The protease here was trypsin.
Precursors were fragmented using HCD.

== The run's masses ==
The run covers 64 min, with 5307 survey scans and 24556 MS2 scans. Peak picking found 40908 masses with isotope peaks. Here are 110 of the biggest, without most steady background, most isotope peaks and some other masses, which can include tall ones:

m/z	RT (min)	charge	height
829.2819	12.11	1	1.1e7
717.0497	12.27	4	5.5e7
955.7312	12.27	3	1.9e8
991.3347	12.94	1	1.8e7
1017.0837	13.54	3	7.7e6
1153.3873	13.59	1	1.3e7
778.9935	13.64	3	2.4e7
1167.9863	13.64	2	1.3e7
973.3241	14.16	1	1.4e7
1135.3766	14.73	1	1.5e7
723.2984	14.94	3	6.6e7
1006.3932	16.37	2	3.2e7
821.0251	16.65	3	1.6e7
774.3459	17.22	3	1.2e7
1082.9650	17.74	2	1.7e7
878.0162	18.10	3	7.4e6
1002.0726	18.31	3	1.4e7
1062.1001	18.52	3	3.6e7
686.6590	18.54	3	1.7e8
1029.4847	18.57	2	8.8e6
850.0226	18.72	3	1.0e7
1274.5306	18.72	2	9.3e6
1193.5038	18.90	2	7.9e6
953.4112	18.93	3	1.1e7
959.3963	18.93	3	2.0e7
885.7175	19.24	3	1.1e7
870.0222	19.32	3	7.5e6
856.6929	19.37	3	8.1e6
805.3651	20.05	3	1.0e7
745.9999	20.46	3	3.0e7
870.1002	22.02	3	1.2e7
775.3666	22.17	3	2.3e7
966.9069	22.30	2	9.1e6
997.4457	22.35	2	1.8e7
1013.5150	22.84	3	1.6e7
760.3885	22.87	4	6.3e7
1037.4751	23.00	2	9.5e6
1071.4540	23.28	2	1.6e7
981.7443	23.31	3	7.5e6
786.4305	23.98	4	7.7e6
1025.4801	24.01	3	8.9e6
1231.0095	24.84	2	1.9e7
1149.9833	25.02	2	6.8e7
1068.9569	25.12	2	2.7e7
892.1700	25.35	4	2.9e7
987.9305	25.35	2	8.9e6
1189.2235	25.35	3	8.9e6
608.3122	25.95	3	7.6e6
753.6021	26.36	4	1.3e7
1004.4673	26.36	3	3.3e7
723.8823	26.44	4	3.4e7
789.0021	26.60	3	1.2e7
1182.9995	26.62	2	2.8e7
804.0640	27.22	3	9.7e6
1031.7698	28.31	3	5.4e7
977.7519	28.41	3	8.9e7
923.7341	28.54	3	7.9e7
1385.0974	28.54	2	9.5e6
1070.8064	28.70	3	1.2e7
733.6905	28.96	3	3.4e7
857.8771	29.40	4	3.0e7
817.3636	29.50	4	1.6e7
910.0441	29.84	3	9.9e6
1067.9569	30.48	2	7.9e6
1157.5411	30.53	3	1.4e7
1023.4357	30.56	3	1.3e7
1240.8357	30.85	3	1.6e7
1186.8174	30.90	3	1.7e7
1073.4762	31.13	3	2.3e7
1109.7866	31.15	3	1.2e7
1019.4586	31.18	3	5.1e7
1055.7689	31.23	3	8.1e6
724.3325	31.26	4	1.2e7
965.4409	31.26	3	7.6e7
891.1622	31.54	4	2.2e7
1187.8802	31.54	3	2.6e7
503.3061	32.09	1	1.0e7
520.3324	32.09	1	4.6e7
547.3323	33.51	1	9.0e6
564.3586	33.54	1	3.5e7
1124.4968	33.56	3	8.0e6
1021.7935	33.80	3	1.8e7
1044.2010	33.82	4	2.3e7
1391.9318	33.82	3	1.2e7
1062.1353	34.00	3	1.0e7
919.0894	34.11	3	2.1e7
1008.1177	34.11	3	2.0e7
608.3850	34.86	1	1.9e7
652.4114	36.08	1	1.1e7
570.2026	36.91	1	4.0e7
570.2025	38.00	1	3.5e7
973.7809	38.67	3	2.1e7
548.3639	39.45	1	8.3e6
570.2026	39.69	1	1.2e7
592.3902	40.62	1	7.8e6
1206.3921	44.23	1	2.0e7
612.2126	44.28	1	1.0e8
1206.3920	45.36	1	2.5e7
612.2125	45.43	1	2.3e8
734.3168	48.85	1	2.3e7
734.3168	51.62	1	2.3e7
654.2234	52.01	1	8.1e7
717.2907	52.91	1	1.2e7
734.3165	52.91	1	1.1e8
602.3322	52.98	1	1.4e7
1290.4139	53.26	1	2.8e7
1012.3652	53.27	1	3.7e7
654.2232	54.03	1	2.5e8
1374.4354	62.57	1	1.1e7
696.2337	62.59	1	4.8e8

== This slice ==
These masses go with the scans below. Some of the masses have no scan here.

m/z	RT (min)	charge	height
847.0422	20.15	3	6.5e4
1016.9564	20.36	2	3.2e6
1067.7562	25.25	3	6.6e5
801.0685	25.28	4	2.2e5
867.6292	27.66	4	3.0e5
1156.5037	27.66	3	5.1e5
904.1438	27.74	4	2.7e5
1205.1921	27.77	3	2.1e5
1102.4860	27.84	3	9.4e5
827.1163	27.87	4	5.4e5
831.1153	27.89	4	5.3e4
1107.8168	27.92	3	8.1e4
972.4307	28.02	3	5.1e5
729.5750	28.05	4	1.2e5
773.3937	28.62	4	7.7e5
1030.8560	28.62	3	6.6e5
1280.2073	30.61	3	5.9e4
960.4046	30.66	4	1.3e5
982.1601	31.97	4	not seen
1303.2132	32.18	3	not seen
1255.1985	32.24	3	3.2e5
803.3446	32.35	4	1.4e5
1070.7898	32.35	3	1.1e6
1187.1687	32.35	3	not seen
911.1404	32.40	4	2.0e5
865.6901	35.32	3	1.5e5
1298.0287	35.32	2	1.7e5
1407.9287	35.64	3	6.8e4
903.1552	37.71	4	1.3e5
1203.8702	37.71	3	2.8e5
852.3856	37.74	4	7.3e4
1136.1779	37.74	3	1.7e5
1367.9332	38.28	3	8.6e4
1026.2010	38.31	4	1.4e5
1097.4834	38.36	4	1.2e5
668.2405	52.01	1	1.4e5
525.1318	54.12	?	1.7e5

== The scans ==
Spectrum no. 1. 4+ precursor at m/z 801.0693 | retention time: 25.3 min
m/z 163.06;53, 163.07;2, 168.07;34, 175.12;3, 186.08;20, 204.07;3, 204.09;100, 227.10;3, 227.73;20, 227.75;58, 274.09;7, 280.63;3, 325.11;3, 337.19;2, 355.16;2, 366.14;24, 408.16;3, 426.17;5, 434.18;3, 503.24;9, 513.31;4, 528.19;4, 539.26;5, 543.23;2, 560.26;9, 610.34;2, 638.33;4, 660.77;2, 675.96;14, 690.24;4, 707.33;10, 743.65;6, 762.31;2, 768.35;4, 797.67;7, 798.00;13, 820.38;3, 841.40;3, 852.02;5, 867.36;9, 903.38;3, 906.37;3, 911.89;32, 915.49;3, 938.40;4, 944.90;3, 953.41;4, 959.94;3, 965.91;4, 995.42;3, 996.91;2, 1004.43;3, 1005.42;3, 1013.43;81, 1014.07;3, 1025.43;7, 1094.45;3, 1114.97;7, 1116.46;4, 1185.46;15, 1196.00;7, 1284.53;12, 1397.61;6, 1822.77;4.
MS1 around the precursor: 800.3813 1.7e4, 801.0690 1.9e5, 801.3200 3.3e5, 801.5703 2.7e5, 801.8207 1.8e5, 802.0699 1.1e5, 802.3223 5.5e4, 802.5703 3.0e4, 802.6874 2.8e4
Shortlist:
  N(HexNAc2Hex6)SSHLVC(cam)SAC(cam)FGPC(cam)AR (0.90)
Matched peaks:
mz,ion
175.12,y1 +R
503.24,y4 +PC(cam)A
560.26,y5 +G
280.63,y5++
707.33,y6 +F
867.36,y7 +C(cam)
434.18,y7++
938.40,y8 +A
1025.43,y9 +S
1185.46,y10 +C(cam)
1284.53,y11 +V
1397.61,y12 +L
426.17,b4
539.26,b5 +L
638.33,b6 +V
1116.46,b10
660.77,b12++ +FG
408.16,b4-H2O
168.07,HexNAc-2H2O oxonium
186.08,HexNAc-H2O oxonium
204.09,HexNAc oxonium
366.14,HexHexNAc oxonium
528.19,Hex2HexNAc oxonium
675.96,Y1+++
743.65,Y2+++
797.67,Y3+++
911.89,Y0++
1013.43,Y1++
1114.97,Y2++
1196.00,Y3++
1822.77,Y0
798.00,Y3+++ iso1

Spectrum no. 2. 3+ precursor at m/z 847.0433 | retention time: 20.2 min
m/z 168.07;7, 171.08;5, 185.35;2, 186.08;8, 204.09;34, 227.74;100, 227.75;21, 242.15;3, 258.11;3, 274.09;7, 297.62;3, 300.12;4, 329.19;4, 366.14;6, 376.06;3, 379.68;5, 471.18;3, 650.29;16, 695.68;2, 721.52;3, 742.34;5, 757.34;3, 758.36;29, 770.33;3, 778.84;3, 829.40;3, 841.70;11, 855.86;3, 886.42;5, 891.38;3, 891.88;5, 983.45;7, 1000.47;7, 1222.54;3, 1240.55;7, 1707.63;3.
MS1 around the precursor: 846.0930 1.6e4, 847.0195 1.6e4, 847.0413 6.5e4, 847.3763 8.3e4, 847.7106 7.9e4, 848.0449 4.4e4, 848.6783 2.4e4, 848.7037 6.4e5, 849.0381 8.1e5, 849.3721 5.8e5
Shortlist:
  GDTGPAGP(ox)KGEP(ox)GSP(ox)GENGAP(ox)GQMGPR (0.15)
  GDTGP(ox)AGPKGEP(ox)GSP(ox)GENGAP(ox)GQMGPR (0.15)
  something unlisted (0.70)
These differ only in where the modification sits.
Matched peaks, taking the likeliest candidate:
mz,ion
329.19,y3 +GPR
758.36,y7
379.68,y7++
829.40,y8 +A
886.42,y9 +G
1000.47,y10 +N
650.29,y13++ +P(ox)GE
778.84,y16++ +P(ox)GS
983.45,b11
1240.55,b14 +P(ox)GS
770.33,b17++ +P(ox)GE
855.86,b19++ +NG
891.38,b20++ +A
1222.54,b14-H2O
258.11,int P(ox)GS
300.12,int GEP(ox)
471.18,int P(ox)GENG
891.88,b20++ iso1

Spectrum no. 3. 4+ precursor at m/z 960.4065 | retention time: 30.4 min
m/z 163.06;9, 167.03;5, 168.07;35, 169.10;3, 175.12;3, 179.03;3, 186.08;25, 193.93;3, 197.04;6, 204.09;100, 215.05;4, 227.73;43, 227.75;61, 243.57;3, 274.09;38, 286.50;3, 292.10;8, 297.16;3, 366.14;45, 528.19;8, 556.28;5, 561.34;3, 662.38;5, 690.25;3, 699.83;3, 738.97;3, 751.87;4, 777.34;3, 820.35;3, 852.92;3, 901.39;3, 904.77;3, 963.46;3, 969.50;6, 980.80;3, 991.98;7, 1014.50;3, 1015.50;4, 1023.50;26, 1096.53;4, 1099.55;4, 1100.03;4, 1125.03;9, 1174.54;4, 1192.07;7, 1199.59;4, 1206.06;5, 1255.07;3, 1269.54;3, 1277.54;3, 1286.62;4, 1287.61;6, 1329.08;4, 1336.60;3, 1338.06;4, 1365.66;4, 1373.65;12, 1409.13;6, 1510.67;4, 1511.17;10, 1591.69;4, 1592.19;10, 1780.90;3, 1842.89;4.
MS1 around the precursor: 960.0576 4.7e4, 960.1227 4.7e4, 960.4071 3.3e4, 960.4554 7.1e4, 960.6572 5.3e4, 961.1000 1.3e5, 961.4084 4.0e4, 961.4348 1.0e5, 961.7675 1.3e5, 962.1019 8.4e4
Shortlist:
  LENLSSTESGYTATLTR, glycosylated (about 1996 Da of glycan, composition uncertain) (0.90)
Matched peaks:
mz,ion
175.12,y1 +R
561.34,y5
662.38,y6 +T
969.50,y9 +SGY
1199.59,y11 +TE
1286.62,y12 +S
1373.65,y13 +S
1336.60,b13-NH3
168.07,HexNAc-2H2O oxonium
186.08,HexNAc-H2O oxonium
204.09,HexNAc oxonium
274.09,NeuAc-H2O oxonium
292.10,NeuAc oxonium
366.14,HexHexNAc oxonium
528.19,Hex2HexNAc oxonium
1023.50,Y1++
1125.03,Y2++
1206.06,Y3++

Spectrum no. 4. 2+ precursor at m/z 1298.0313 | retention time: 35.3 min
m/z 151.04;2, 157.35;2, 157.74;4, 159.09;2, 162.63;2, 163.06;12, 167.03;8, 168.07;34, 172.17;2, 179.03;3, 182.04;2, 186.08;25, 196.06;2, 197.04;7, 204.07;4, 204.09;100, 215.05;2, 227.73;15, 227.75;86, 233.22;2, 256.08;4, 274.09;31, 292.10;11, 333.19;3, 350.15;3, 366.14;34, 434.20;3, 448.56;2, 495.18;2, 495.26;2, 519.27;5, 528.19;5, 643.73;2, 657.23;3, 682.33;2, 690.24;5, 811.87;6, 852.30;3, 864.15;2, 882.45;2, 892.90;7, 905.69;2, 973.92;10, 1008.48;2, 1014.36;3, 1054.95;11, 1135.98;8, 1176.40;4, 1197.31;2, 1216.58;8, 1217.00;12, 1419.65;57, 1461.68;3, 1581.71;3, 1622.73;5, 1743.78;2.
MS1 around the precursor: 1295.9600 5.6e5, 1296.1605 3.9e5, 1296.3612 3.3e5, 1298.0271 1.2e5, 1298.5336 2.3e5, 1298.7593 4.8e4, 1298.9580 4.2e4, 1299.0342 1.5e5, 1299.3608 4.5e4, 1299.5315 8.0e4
Shortlist:
  GYNVTYWWK carrying about 1378 Da of N-glycan of unsettled composition (0.90)
Matched peaks:
mz,ion
333.19,y2 +WK
519.27,y3 +W
682.33,y4 +Y
882.45,y6 +VT
434.20,b4
168.07,HexNAc-2H2O oxonium
186.08,HexNAc-H2O oxonium
204.09,HexNAc oxonium
366.14,HexHexNAc oxonium
528.19,Hex2HexNAc oxonium
811.87,Y2++
892.90,Y3++
973.92,Y4++
1054.95,Y5++
1216.58,Y0
1419.65,Y1
1622.73,Y2
350.15,int YW
159.09,immonium W

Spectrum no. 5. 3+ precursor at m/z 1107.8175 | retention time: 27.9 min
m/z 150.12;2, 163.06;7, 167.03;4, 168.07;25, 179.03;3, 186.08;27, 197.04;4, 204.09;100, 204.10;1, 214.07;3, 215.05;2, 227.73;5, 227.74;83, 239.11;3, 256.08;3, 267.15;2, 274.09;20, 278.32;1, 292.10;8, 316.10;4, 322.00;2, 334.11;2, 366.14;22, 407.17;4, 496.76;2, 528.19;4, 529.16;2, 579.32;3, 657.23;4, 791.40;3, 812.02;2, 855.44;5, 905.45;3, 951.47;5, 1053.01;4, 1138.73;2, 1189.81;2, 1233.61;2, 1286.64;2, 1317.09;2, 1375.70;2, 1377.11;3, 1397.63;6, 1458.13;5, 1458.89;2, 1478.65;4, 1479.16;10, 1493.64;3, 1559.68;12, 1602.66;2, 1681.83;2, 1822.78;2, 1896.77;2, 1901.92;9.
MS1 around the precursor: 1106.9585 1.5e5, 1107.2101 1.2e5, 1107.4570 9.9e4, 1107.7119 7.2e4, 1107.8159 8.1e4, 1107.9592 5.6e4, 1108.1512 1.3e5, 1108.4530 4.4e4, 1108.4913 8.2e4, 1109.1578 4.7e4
Shortlist:
  THNLTNLNPDLQYR, glycosylated (about 1623 Da of glycan, composition uncertain) (0.90)
Matched peaks:
mz,ion
579.32,y4
791.40,y6 +PD
905.45,y7 +N
239.11,b2 +TH
1233.61,b11
168.07,HexNAc-2H2O oxonium
186.08,HexNAc-H2O oxonium
204.09,HexNAc oxonium
366.14,HexHexNAc oxonium
528.19,Hex2HexNAc oxonium
951.47,Y1++
1053.01,Y2++
1901.92,Y1

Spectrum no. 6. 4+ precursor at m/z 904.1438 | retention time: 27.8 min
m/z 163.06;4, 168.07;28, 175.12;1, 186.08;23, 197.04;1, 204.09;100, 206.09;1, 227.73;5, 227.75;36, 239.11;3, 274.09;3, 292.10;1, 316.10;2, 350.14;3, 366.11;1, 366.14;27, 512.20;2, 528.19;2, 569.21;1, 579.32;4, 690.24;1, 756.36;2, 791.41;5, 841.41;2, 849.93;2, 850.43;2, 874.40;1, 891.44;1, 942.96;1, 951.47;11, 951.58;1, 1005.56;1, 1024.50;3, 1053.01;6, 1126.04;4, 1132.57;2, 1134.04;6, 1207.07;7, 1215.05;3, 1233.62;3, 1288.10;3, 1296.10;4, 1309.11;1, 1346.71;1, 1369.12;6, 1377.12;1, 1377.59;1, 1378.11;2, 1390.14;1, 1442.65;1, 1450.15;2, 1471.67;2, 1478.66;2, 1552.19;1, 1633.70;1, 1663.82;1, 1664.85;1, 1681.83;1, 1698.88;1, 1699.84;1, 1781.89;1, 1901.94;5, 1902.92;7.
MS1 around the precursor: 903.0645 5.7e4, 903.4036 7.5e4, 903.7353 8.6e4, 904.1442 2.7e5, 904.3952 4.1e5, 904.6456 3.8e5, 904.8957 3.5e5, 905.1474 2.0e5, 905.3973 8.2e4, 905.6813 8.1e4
Shortlist:
  THNLTNLNPDLQYR carrying about 1915 Da of N-glycan of unsettled composition (0.90)
Matched peaks:
mz,ion
175.12,y1 +R
579.32,y4 +LQY
791.41,y6 +PD
1132.57,y9 +NLN
1346.71,y11 +LT
239.11,b2 +TH
1233.62,b11
168.07,HexNAc-2H2O oxonium
186.08,HexNAc-H2O oxonium
204.09,HexNAc oxonium
366.14,HexHexNAc oxonium
512.20,HexHexNAcFuc oxonium
528.19,Hex2HexNAc oxonium
756.36,Y3+++
849.93,Y0++
951.47,Y1++
1024.50,Y1+Fuc++
1053.01,Y2++
1126.04,Y2+Fuc++
1134.04,Y3++
1215.05,Y4++
1296.10,Y5++
1901.94,Y1
850.43,Y0++ iso1

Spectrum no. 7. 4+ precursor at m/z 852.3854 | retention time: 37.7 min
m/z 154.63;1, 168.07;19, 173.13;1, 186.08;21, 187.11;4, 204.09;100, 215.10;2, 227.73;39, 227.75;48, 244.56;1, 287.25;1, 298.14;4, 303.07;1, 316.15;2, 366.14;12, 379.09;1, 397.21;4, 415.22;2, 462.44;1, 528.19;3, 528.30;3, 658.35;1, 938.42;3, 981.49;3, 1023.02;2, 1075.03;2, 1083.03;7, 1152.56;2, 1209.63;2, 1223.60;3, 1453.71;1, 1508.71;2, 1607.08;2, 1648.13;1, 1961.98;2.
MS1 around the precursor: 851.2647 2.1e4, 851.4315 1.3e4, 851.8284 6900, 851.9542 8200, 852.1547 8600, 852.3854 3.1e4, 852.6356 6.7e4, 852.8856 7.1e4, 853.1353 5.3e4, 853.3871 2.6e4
Shortlist:
  DVTVIEGEVATISC(cam)QVNK carrying about 1445 Da of N-glycan of unsettled composition (0.90)
Matched peaks:
mz,ion
215.10,b2 +DV
316.15,b3 +T
415.22,b4 +V
528.30,b5 +I
298.14,b3-H2O
397.21,b4-H2O
1209.63,b12-H2O
187.11,a2
168.07,HexNAc-2H2O oxonium
186.08,HexNAc-H2O oxonium
204.09,HexNAc oxonium
366.14,HexHexNAc oxonium
528.19,Hex2HexNAc oxonium
981.49,Y0++
1083.03,Y1++
1961.98,Y0

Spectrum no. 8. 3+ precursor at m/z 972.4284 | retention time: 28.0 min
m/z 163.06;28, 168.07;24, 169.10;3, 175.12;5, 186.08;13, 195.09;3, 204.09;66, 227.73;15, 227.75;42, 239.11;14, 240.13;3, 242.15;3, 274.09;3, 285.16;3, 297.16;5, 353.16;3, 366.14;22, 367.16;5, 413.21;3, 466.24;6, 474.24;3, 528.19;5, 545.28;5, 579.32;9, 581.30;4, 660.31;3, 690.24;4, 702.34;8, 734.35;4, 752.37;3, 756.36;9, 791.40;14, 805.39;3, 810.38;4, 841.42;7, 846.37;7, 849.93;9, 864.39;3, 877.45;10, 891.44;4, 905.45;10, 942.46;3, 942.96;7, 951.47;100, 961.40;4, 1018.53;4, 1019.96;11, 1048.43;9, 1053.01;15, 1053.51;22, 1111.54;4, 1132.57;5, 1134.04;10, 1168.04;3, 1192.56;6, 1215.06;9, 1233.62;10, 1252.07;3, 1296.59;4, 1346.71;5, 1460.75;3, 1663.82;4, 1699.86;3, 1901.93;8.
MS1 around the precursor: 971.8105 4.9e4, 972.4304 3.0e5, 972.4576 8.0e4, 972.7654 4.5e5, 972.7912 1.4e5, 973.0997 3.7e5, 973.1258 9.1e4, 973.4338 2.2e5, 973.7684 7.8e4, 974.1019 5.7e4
Shortlist:
  THNLTNLNPDLQYR plus an N-glycan near 1216 Da; its composition is open (0.90)
Matched peaks:
mz,ion
175.12,y1 +R
579.32,y4 +LQY
791.40,y6 +PD
905.45,y7 +N
1018.53,y8 +L
1132.57,y9 +N
1346.71,y11 +LT
1460.75,y12 +N
239.11,b2 +TH
353.16,b3 +N
466.24,b4 +L
1233.62,b11
168.07,HexNAc-2H2O oxonium
186.08,HexNAc-H2O oxonium
204.09,HexNAc oxonium
366.14,HexHexNAc oxonium
528.19,Hex2HexNAc oxonium
702.34,Y2+++
756.36,Y3+++
810.38,Y4+++
849.93,Y0++
864.39,Y5+++
951.47,Y1++
1053.01,Y2++
1134.04,Y3++
1215.06,Y4++
1901.93,Y1
242.15,int LQ
1053.51,Y2++ iso1

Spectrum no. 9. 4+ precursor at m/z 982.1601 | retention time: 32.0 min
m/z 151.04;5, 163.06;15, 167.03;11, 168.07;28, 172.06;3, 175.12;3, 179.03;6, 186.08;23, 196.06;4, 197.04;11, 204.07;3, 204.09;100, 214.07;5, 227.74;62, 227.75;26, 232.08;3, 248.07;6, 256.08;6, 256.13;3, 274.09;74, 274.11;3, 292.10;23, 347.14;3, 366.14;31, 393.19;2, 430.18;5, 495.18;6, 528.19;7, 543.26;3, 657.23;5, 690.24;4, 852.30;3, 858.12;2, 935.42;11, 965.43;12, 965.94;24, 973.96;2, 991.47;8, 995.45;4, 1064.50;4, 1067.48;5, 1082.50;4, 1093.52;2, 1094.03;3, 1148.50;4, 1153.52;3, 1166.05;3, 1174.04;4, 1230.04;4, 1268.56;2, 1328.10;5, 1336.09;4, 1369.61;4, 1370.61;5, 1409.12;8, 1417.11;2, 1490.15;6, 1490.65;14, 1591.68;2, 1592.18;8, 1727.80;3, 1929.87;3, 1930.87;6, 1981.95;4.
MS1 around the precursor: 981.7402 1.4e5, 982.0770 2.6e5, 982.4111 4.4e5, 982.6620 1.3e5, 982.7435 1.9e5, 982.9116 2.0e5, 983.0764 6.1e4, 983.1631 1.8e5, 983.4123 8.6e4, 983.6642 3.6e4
Shortlist: unknown

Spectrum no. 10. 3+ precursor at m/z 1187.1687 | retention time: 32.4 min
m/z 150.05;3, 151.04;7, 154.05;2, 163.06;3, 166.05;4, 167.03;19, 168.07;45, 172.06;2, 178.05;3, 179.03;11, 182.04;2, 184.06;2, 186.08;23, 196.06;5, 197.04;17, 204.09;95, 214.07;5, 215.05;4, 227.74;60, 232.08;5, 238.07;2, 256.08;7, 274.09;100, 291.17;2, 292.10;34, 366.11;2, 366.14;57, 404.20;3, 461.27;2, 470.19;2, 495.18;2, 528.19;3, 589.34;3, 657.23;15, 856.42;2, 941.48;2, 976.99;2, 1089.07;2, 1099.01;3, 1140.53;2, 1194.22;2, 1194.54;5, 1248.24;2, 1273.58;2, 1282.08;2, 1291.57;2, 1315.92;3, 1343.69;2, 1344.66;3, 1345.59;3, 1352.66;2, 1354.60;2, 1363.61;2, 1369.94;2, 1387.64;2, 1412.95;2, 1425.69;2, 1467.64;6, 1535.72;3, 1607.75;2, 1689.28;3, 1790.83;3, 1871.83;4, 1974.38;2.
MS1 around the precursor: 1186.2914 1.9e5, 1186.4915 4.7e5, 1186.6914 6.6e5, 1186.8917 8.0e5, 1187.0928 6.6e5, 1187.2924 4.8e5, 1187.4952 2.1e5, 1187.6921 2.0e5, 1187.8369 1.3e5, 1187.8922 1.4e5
Shortlist:
  TNSTC(cam)SPNLDAC(cam)LVAVSGK carrying about 1566 Da of N-glycan of unsettled composition (0.90)
Matched peaks:
mz,ion
291.17,y3 +SGK
461.27,y5 +AV
1343.69,y13
1790.83,b17
168.07,HexNAc-2H2O oxonium
186.08,HexNAc-H2O oxonium
204.09,HexNAc oxonium
366.14,HexHexNAc oxonium
528.19,Hex2HexNAc oxonium
1099.01,Y1++
1273.58,Y2+Fuc++

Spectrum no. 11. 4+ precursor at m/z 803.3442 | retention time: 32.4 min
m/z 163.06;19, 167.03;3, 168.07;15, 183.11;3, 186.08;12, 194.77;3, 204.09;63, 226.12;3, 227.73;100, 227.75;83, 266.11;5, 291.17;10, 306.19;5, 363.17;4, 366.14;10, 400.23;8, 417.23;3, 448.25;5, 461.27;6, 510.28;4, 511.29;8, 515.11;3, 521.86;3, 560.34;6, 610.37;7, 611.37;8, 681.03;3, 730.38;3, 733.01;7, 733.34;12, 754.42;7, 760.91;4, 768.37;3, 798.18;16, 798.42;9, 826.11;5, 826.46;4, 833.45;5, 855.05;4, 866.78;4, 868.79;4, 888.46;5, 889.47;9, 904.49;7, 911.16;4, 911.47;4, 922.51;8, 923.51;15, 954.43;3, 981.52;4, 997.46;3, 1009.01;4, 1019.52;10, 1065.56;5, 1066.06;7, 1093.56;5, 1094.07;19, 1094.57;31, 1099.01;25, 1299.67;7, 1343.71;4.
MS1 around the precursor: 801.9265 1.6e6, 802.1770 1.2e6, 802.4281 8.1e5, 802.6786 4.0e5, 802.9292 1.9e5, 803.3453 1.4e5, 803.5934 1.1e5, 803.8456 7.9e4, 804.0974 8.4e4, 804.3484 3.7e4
Shortlist:
  TN(HexNAc2Hex5)STC(cam)SPNLDAC(cam)LVAVSGK (0.90)
Matched peaks:
mz,ion
291.17,y3 +SGK
461.27,y5 +AV
560.34,y6 +V
833.45,y8 +C(cam)L
417.23,y8++
904.49,y9 +A
1019.52,y10 +D
1343.71,y13 +PNL
168.07,HexNAc-2H2O oxonium
186.08,HexNAc-H2O oxonium
204.09,HexNAc oxonium
366.14,HexHexNAc oxonium
733.01,Y1+++
997.46,Y0++
1099.01,Y1++
733.34,Y1+++ iso1

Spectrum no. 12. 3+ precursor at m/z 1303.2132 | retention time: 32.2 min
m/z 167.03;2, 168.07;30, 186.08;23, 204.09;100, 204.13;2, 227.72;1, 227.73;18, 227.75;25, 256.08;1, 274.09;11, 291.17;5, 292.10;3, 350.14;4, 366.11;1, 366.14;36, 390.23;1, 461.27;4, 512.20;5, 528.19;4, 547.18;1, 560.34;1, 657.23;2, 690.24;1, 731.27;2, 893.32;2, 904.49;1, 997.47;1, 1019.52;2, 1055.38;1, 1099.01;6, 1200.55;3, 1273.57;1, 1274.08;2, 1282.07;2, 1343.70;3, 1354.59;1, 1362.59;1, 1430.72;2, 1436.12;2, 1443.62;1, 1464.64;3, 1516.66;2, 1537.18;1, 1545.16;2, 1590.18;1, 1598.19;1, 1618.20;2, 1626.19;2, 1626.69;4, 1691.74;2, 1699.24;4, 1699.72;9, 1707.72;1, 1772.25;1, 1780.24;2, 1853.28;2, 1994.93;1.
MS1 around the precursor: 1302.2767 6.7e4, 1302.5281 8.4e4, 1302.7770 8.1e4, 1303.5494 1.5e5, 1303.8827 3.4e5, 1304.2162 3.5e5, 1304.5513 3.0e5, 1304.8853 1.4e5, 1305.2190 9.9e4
Shortlist:
  TNSTC(cam)SPNLDAC(cam)LVAVSGK carrying about 1914 Da of N-glycan of unsettled composition (0.90)
Matched peaks:
mz,ion
204.13,y2 +GK
291.17,y3 +S
390.23,y4 +V
461.27,y5 +A
560.34,y6 +V
904.49,y9 +AC(cam)L
1019.52,y10 +D
1343.70,y13 +PNL
1430.72,y14 +S
547.18,b5-NH3
731.27,b7-NH3
168.07,HexNAc-2H2O oxonium
186.08,HexNAc-H2O oxonium
204.09,HexNAc oxonium
274.09,NeuAc-H2O oxonium
292.10,NeuAc oxonium
366.14,HexHexNAc oxonium
528.19,Hex2HexNAc oxonium
657.23,HexHexNAcNeuAc oxonium
997.47,Y0++
1099.01,Y1++
1200.55,Y2++
1362.59,Y4++
1443.62,Y5++

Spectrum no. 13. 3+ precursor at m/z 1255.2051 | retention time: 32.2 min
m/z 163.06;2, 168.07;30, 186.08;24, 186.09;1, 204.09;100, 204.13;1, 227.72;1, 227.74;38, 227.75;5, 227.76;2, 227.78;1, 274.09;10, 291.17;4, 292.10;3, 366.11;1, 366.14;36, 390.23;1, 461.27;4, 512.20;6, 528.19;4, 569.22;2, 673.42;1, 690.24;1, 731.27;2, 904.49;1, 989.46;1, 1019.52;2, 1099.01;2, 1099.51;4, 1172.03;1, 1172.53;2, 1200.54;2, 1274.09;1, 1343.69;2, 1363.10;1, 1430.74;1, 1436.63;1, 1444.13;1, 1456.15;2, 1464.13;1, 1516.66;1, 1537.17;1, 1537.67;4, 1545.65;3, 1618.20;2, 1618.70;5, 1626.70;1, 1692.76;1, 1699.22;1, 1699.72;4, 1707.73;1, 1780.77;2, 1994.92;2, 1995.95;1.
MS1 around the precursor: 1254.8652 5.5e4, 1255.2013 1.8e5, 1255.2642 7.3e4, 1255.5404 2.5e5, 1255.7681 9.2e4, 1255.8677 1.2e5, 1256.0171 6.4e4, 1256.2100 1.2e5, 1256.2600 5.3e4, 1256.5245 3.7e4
Shortlist:
  TNSTC(cam)SPNLDAC(cam)LVAVSGK plus an N-glycan near 1769 Da; its composition is open, taking the precursor as the M+1 isotope peak (0.90)
Matched peaks:
mz,ion
204.13,y2 +GK
291.17,y3 +S
390.23,y4 +V
461.27,y5 +A
673.42,y7 +LV
904.49,y9 +AC(cam)
1019.52,y10 +D
1343.69,y13 +PNL
1430.74,y14 +S
731.27,b7-NH3
168.07,HexNAc-2H2O oxonium
186.08,HexNAc-H2O oxonium
204.09,HexNAc oxonium
366.14,HexHexNAc oxonium
512.20,HexHexNAcFuc oxonium
528.19,Hex2HexNAc oxonium
1099.01,Y1++
1172.03,Y1+Fuc++
1200.54,Y2++
1099.51,Y1++ iso1
1172.53,Y1+Fuc++ iso1

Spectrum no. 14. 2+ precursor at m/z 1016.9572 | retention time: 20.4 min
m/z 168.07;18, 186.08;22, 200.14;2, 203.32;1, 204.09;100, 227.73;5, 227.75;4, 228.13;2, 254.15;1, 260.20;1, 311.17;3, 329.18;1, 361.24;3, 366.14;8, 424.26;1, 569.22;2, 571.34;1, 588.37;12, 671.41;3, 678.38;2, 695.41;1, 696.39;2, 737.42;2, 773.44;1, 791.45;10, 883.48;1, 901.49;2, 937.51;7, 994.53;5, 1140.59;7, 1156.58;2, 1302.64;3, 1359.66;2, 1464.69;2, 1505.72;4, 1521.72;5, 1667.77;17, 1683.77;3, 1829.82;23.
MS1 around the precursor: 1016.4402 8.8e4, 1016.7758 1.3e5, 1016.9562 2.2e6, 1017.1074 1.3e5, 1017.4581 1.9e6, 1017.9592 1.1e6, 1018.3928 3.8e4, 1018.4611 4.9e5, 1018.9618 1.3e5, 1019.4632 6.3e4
Shortlist: none found

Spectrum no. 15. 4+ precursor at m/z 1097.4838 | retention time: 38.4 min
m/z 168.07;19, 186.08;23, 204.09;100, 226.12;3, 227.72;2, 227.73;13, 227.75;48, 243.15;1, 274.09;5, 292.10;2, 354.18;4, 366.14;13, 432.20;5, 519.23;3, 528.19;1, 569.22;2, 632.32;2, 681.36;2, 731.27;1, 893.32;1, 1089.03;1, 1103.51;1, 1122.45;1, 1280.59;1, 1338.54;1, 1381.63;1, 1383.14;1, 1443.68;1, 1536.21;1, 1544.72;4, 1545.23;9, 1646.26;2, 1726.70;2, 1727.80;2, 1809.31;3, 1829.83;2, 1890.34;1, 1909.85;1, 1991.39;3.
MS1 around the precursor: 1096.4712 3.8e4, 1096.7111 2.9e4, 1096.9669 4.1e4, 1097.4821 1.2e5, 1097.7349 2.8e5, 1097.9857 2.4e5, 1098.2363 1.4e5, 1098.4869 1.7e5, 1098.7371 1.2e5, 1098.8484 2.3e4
Shortlist:
  VDIPQQPMGIIAVANDTNSC(cam)ELSPC(cam)R plus an N-glycan near 1502 Da; its composition is open (0.90)
Matched peaks:
mz,ion
432.20,y3 +PC(cam)R
519.23,y4 +S
632.32,y5 +L
1338.54,y11
681.36,b6
168.07,HexNAc-2H2O oxonium
186.08,HexNAc-H2O oxonium
204.09,HexNAc oxonium
366.14,HexHexNAc oxonium
528.19,Hex2HexNAc oxonium
1544.72,Y1++
1646.26,Y2++
226.12,int PQ
354.18,int PQQ
1545.23,Y1++ iso1

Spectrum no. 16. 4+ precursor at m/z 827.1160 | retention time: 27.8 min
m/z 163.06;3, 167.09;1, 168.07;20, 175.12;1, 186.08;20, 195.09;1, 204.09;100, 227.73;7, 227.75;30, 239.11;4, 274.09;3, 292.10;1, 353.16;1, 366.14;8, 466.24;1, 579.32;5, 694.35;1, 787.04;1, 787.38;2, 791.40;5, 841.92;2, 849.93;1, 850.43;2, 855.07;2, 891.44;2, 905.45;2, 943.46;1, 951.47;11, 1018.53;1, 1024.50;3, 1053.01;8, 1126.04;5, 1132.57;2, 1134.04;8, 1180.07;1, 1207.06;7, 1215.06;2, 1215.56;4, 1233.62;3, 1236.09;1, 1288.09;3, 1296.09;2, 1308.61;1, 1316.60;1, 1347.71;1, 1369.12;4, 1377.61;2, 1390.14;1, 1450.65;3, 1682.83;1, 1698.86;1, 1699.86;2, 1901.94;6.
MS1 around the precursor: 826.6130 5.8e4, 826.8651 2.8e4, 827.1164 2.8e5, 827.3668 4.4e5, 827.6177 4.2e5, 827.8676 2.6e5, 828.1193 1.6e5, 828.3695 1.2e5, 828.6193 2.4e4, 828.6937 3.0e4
Shortlist:
  THNLTNLNPDLQYR with an N-glycan of about 1607 Da, composition not settled (0.90)
Matched peaks:
mz,ion
175.12,y1 +R
579.32,y4 +LQY
694.35,y5 +D
791.40,y6 +P
905.45,y7 +N
1018.53,y8 +L
1132.57,y9 +N
239.11,b2 +TH
353.16,b3 +N
466.24,b4 +L
1233.62,b11
168.07,HexNAc-2H2O oxonium
186.08,HexNAc-H2O oxonium
204.09,HexNAc oxonium
366.14,HexHexNAc oxonium
849.93,Y0++
951.47,Y1++
1024.50,Y1+Fuc++
1053.01,Y2++
1126.04,Y2+Fuc++
1134.04,Y3++
1215.06,Y4++
1296.09,Y5++
1698.86,Y0
1901.94,Y1
850.43,Y0++ iso1
1215.56,Y4++ iso1
1699.86,Y0 iso1

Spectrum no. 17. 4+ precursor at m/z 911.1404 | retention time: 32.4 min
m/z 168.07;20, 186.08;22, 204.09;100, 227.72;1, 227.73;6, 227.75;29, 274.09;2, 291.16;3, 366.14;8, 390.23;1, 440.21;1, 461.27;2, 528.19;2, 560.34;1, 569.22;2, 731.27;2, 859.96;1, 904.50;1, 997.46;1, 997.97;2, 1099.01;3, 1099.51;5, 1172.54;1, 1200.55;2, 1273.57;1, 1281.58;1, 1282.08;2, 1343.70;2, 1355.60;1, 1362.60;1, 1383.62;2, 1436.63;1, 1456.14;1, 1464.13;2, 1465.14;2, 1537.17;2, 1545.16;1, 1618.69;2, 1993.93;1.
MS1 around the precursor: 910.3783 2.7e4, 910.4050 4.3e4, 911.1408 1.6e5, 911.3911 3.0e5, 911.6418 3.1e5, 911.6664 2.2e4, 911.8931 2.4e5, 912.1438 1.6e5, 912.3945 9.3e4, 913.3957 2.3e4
Shortlist:
  TNSTC(cam)SPNLDAC(cam)LVAVSGK plus an N-glycan near 1648 Da; its composition is open (0.90)
Matched peaks:
mz,ion
291.16,y3 +SGK
390.23,y4 +V
461.27,y5 +A
560.34,y6 +V
904.50,y9 +AC(cam)L
1343.70,y13
731.27,b7-NH3
168.07,HexNAc-2H2O oxonium
186.08,HexNAc-H2O oxonium
204.09,HexNAc oxonium
366.14,HexHexNAc oxonium
528.19,Hex2HexNAc oxonium
997.46,Y0++
1099.01,Y1++
1200.55,Y2++
1273.57,Y2+Fuc++
1281.58,Y3++
1362.60,Y4++
1993.93,Y0
440.21,int PNLD
997.97,Y0++ iso1
1099.51,Y1++ iso1
1282.08,Y3++ iso1

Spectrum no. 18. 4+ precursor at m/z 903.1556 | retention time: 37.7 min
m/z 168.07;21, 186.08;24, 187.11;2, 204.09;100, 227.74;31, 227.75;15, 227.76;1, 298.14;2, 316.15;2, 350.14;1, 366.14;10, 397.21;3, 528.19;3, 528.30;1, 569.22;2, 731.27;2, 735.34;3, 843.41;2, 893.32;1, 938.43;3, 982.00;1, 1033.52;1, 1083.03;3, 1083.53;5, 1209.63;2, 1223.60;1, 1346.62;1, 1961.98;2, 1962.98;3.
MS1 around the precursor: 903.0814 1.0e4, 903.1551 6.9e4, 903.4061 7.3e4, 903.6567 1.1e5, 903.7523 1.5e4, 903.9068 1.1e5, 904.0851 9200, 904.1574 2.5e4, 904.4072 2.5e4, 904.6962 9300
Shortlist:
  DVTVIEGEVATISC(cam)QVNK, glycosylated (about 1648 Da of glycan, composition uncertain) (0.90)
Matched peaks:
mz,ion
735.34,y6
316.15,b3 +DVT
528.30,b5 +VI
843.41,b8 +EGE
298.14,b3-H2O
397.21,b4-H2O
1209.63,b12-H2O
187.11,a2
168.07,HexNAc-2H2O oxonium
186.08,HexNAc-H2O oxonium
204.09,HexNAc oxonium
366.14,HexHexNAc oxonium
528.19,Hex2HexNAc oxonium
1083.03,Y1++
1346.62,Y4++
1961.98,Y0
1083.53,Y1++ iso1
1962.98,Y0 iso1

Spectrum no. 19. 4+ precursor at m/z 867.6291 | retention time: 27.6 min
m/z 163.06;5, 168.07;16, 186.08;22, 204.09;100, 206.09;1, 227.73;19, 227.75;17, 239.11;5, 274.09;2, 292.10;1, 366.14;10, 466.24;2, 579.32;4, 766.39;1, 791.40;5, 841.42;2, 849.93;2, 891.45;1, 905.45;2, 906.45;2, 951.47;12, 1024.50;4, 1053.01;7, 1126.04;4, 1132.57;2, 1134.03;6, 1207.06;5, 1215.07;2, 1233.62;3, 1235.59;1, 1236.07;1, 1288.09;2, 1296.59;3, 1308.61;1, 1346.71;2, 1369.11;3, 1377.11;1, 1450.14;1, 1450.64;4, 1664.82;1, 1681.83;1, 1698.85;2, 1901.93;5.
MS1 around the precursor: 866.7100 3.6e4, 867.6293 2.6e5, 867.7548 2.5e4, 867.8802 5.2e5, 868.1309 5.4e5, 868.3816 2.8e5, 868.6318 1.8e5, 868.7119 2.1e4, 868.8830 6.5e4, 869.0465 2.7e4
Shortlist:
  THNLTNLNPDLQYR with an N-glycan of about 1769 Da, composition not settled (0.90)
Matched peaks:
mz,ion
579.32,y4
791.40,y6 +PD
905.45,y7 +N
1132.57,y9 +NL
1346.71,y11 +LT
239.11,b2 +TH
466.24,b4 +NL
1233.62,b11
168.07,HexNAc-2H2O oxonium
186.08,HexNAc-H2O oxonium
204.09,HexNAc oxonium
366.14,HexHexNAc oxonium
849.93,Y0++
951.47,Y1++
1024.50,Y1+Fuc++
1053.01,Y2++
1126.04,Y2+Fuc++
1134.03,Y3++
1215.07,Y4++
1698.85,Y0
1901.93,Y1
906.45,y7 iso1

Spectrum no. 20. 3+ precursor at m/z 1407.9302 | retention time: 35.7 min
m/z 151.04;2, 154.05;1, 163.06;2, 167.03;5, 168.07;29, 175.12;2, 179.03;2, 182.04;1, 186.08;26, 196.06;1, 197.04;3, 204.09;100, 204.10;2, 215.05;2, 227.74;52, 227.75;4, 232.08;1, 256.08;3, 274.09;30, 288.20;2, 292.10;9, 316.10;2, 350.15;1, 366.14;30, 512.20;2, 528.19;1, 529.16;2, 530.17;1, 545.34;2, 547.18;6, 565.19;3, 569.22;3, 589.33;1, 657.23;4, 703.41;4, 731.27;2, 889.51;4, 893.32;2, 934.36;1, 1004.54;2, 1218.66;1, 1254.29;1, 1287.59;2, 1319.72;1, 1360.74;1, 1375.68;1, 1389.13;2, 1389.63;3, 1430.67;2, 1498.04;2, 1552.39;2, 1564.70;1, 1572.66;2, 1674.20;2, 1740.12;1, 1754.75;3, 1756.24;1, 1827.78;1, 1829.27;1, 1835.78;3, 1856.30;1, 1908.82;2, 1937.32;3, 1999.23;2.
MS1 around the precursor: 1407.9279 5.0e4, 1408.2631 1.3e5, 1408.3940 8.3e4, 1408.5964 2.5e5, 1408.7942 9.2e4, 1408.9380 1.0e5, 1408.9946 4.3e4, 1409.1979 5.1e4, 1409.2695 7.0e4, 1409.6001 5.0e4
Shortlist:
  DEDGGTYTC(cam)AANTTLDSVSASAVLR with an N-glycan of about 1648 Da, composition not settled (0.90)
Matched peaks:
mz,ion
175.12,y1 +R
288.20,y2 +L
545.34,y5 +SAV
703.41,y7 +SA
889.51,y9 +SV
1004.54,y10 +D
1218.66,y12 +TL
1319.72,y13 +T
168.07,HexNAc-2H2O oxonium
186.08,HexNAc-H2O oxonium
204.09,HexNAc oxonium
366.14,HexHexNAc oxonium
512.20,HexHexNAcFuc oxonium
528.19,Hex2HexNAc oxonium
1287.59,Y0++
1389.13,Y1++
1389.63,Y1++ iso1

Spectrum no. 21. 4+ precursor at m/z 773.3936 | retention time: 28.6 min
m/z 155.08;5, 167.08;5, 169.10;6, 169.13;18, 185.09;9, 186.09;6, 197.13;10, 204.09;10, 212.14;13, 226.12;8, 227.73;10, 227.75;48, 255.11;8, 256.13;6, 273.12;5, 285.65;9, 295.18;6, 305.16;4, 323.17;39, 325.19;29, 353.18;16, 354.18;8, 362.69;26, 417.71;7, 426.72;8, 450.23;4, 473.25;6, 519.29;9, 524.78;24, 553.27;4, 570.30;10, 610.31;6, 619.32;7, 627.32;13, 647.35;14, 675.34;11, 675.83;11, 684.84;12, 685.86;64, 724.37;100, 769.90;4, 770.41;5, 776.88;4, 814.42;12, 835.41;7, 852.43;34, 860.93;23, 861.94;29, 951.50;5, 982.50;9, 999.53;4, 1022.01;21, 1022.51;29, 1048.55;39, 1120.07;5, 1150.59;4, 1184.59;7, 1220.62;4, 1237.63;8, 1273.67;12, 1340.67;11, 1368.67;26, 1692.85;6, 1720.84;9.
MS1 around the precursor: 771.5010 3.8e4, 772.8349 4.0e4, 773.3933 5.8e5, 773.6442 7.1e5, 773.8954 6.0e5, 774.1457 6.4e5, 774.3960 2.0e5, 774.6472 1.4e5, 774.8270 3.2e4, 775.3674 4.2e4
Shortlist:
  ANSVQASRPAPASMPSPAPPQPVQPGPPGGSR (0.99)
Matched peaks:
mz,ion
473.25,y5
570.30,y6 +P
285.65,y6++
627.32,y7 +G
724.37,y8 +P
362.69,y8++
852.43,y9 +Q
426.72,y9++
951.50,y10 +V
1048.55,y11 +P
524.78,y11++
1273.67,y13 +PQ
685.86,y14++ +P
769.90,y16++ +PA
861.94,y18++ +PS
186.09,b2 +AN
273.12,b3 +S
814.42,b8
982.50,b10 +PA
1150.59,b12 +PA
1237.63,b13 +S
619.32,b13++
1368.67,b14 +M
684.84,b14++
776.88,b16++ +PS
1720.84,b18 +PA
860.93,b18++
1022.01,b21++ +PPQ
1120.07,b23++ +PV
305.16,y7-H2O++
835.41,y9-NH3
417.71,y9-H2O++
255.11,b3-H2O
354.18,b4-H2O
553.27,b6-H2O
610.31,b13-H2O++
675.83,b14-H2O++
1340.67,a14
1692.85,a18
155.08,int PG
167.08,int PS-H2O
169.10,int PA
169.13,int PV-CO
185.09,int PS
197.13,int PV
226.12,int PQ
256.13,int PAS
323.17,int PPQ
325.19,int QPV
353.18,int PSPA
450.23,int PSPAP
519.29,int PPQPV
647.35,int PPQPVQ
770.41,y16++ iso1
1022.51,b21++ iso1

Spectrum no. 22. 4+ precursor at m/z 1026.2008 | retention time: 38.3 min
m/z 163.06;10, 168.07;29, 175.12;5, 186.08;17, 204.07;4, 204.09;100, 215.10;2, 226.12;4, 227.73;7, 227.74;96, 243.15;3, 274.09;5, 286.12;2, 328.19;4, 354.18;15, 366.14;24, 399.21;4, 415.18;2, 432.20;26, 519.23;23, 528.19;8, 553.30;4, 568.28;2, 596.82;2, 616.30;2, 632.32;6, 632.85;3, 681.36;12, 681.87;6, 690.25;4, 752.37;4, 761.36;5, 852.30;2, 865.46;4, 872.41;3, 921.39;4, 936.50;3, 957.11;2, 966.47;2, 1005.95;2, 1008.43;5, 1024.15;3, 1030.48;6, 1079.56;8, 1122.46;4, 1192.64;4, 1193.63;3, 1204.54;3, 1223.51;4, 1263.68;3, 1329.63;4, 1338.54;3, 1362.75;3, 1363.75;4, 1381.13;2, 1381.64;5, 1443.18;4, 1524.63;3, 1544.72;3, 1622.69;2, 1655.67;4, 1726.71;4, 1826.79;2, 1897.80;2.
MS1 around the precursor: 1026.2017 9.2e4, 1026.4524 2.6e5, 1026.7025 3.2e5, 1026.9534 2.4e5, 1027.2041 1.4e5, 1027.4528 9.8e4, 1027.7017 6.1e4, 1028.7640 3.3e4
Shortlist:
  VDIPQQPMGIIAVANDTNSC(cam)ELSPC(cam)R plus an N-glycan of composition HexNAc2Hex5 (+1216.423 Da), site not determined (0.90)
Matched peaks:
mz,ion
175.12,y1 +R
432.20,y3 +PC(cam)
519.23,y4 +S
632.32,y5 +L
761.36,y6 +E
921.39,y7 +C(cam)
1008.43,y8 +S
1122.46,y9 +N
1223.51,y10 +T
1338.54,y11 +D
1622.69,y14 +VAN
215.10,b2 +VD
328.19,b3 +I
553.30,b5 +PQ
681.36,b6 +Q
966.47,b9 +PMG
1079.56,b10 +I
1192.64,b11 +I
1263.68,b12 +A
1362.75,b13 +V
415.18,y3-NH3
168.07,HexNAc-2H2O oxonium
186.08,HexNAc-H2O oxonium
204.09,HexNAc oxonium
366.14,HexHexNAc oxonium
528.19,Hex2HexNAc oxonium
1443.18,Y0++
1544.72,Y1++
226.12,int PQ
286.12,int PMG
354.18,int PQQ
399.21,int PMGI
1363.75,b13 iso1

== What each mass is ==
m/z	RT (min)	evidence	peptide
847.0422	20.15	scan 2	GDTGPAGP(ox)KGEP(ox)GSP(ox)GENGAP(ox)GQMGPR (only a guess)
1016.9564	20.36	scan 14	unassigned
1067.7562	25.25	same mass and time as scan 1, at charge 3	N(HexNAc2Hex6)SSHLVC(cam)SAC(cam)FGPC(cam)AR
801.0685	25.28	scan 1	N(HexNAc2Hex6)SSHLVC(cam)SAC(cam)FGPC(cam)AR
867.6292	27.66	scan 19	THNLTNLNPDLQYR carrying about 1769 Da of N-glycan of unsettled composition
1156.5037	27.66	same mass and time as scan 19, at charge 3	THNLTNLNPDLQYR carrying about 1769 Da of N-glycan of unsettled composition
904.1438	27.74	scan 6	THNLTNLNPDLQYR plus an N-glycan near 1915 Da; its composition is open
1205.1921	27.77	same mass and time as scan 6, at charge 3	THNLTNLNPDLQYR with an N-glycan of about 1915 Da, composition not settled
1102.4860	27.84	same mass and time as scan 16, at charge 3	THNLTNLNPDLQYR with an N-glycan of about 1607 Da, composition not settled
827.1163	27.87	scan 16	THNLTNLNPDLQYR, glycosylated (about 1607 Da of glycan, composition uncertain)
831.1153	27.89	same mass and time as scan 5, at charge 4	THNLTNLNPDLQYR with an N-glycan of about 1623 Da, composition not settled
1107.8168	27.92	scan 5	THNLTNLNPDLQYR carrying about 1623 Da of N-glycan of unsettled composition
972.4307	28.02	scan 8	THNLTNLNPDLQYR plus an N-glycan near 1216 Da; its composition is open
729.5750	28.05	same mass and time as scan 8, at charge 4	THNLTNLNPDLQYR plus an N-glycan near 1216 Da; its composition is open
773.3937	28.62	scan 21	ANSVQASRPAPASMPSPAPPQPVQPGPPGGSR
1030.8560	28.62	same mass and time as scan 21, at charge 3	ANSVQASRPAPASMPSPAPPQPVQPGPPGGSR
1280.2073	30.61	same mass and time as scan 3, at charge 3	LENLSSTESGYTATLTR carrying about 1996 Da of N-glycan of unsettled composition
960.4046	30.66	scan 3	LENLSSTESGYTATLTR, glycosylated (about 1996 Da of glycan, composition uncertain)
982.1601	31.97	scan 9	unassigned
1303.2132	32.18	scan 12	TNSTC(cam)SPNLDAC(cam)LVAVSGK carrying about 1914 Da of N-glycan of unsettled composition
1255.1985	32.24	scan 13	TNSTC(cam)SPNLDAC(cam)LVAVSGK carrying about 1769 Da of N-glycan of unsettled composition, taking the precursor as the M+1 isotope peak
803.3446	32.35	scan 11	TN(HexNAc2Hex5)STC(cam)SPNLDAC(cam)LVAVSGK
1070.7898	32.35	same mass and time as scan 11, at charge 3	TN(HexNAc2Hex5)STC(cam)SPNLDAC(cam)LVAVSGK
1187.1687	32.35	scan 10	TNSTC(cam)SPNLDAC(cam)LVAVSGK with an N-glycan of about 1566 Da, composition not settled
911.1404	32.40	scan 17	TNSTC(cam)SPNLDAC(cam)LVAVSGK plus an N-glycan near 1648 Da; its composition is open
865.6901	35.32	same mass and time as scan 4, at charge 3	GYNVTYWWK carrying about 1378 Da of N-glycan of unsettled composition
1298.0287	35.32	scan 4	GYNVTYWWK, glycosylated (about 1378 Da of glycan, composition uncertain)
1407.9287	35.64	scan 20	DEDGGTYTC(cam)AANTTLDSVSASAVLR plus an N-glycan near 1648 Da; its composition is open
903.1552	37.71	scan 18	DVTVIEGEVATISC(cam)QVNK, glycosylated (about 1648 Da of glycan, composition uncertain)
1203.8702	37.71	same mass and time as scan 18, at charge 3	DVTVIEGEVATISC(cam)QVNK plus an N-glycan near 1648 Da; its composition is open
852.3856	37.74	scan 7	DVTVIEGEVATISC(cam)QVNK, glycosylated (about 1445 Da of glycan, composition uncertain)
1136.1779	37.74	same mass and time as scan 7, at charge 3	DVTVIEGEVATISC(cam)QVNK, glycosylated (about 1445 Da of glycan, composition uncertain)
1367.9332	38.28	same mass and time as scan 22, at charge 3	VDIPQQPMGIIAVANDTNSC(cam)ELSPC(cam)R with an N-glycan of composition HexNAc2Hex5 (+1216.423 Da) (unlocalised)
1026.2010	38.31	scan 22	VDIPQQPMGIIAVANDTNSC(cam)ELSPC(cam)R and an N-glycan of composition HexNAc2Hex5 (+1216.423 Da), position not fixed by the fragments
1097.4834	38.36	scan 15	VDIPQQPMGIIAVANDTNSC(cam)ELSPC(cam)R, glycosylated (about 1502 Da of glycan, composition uncertain)
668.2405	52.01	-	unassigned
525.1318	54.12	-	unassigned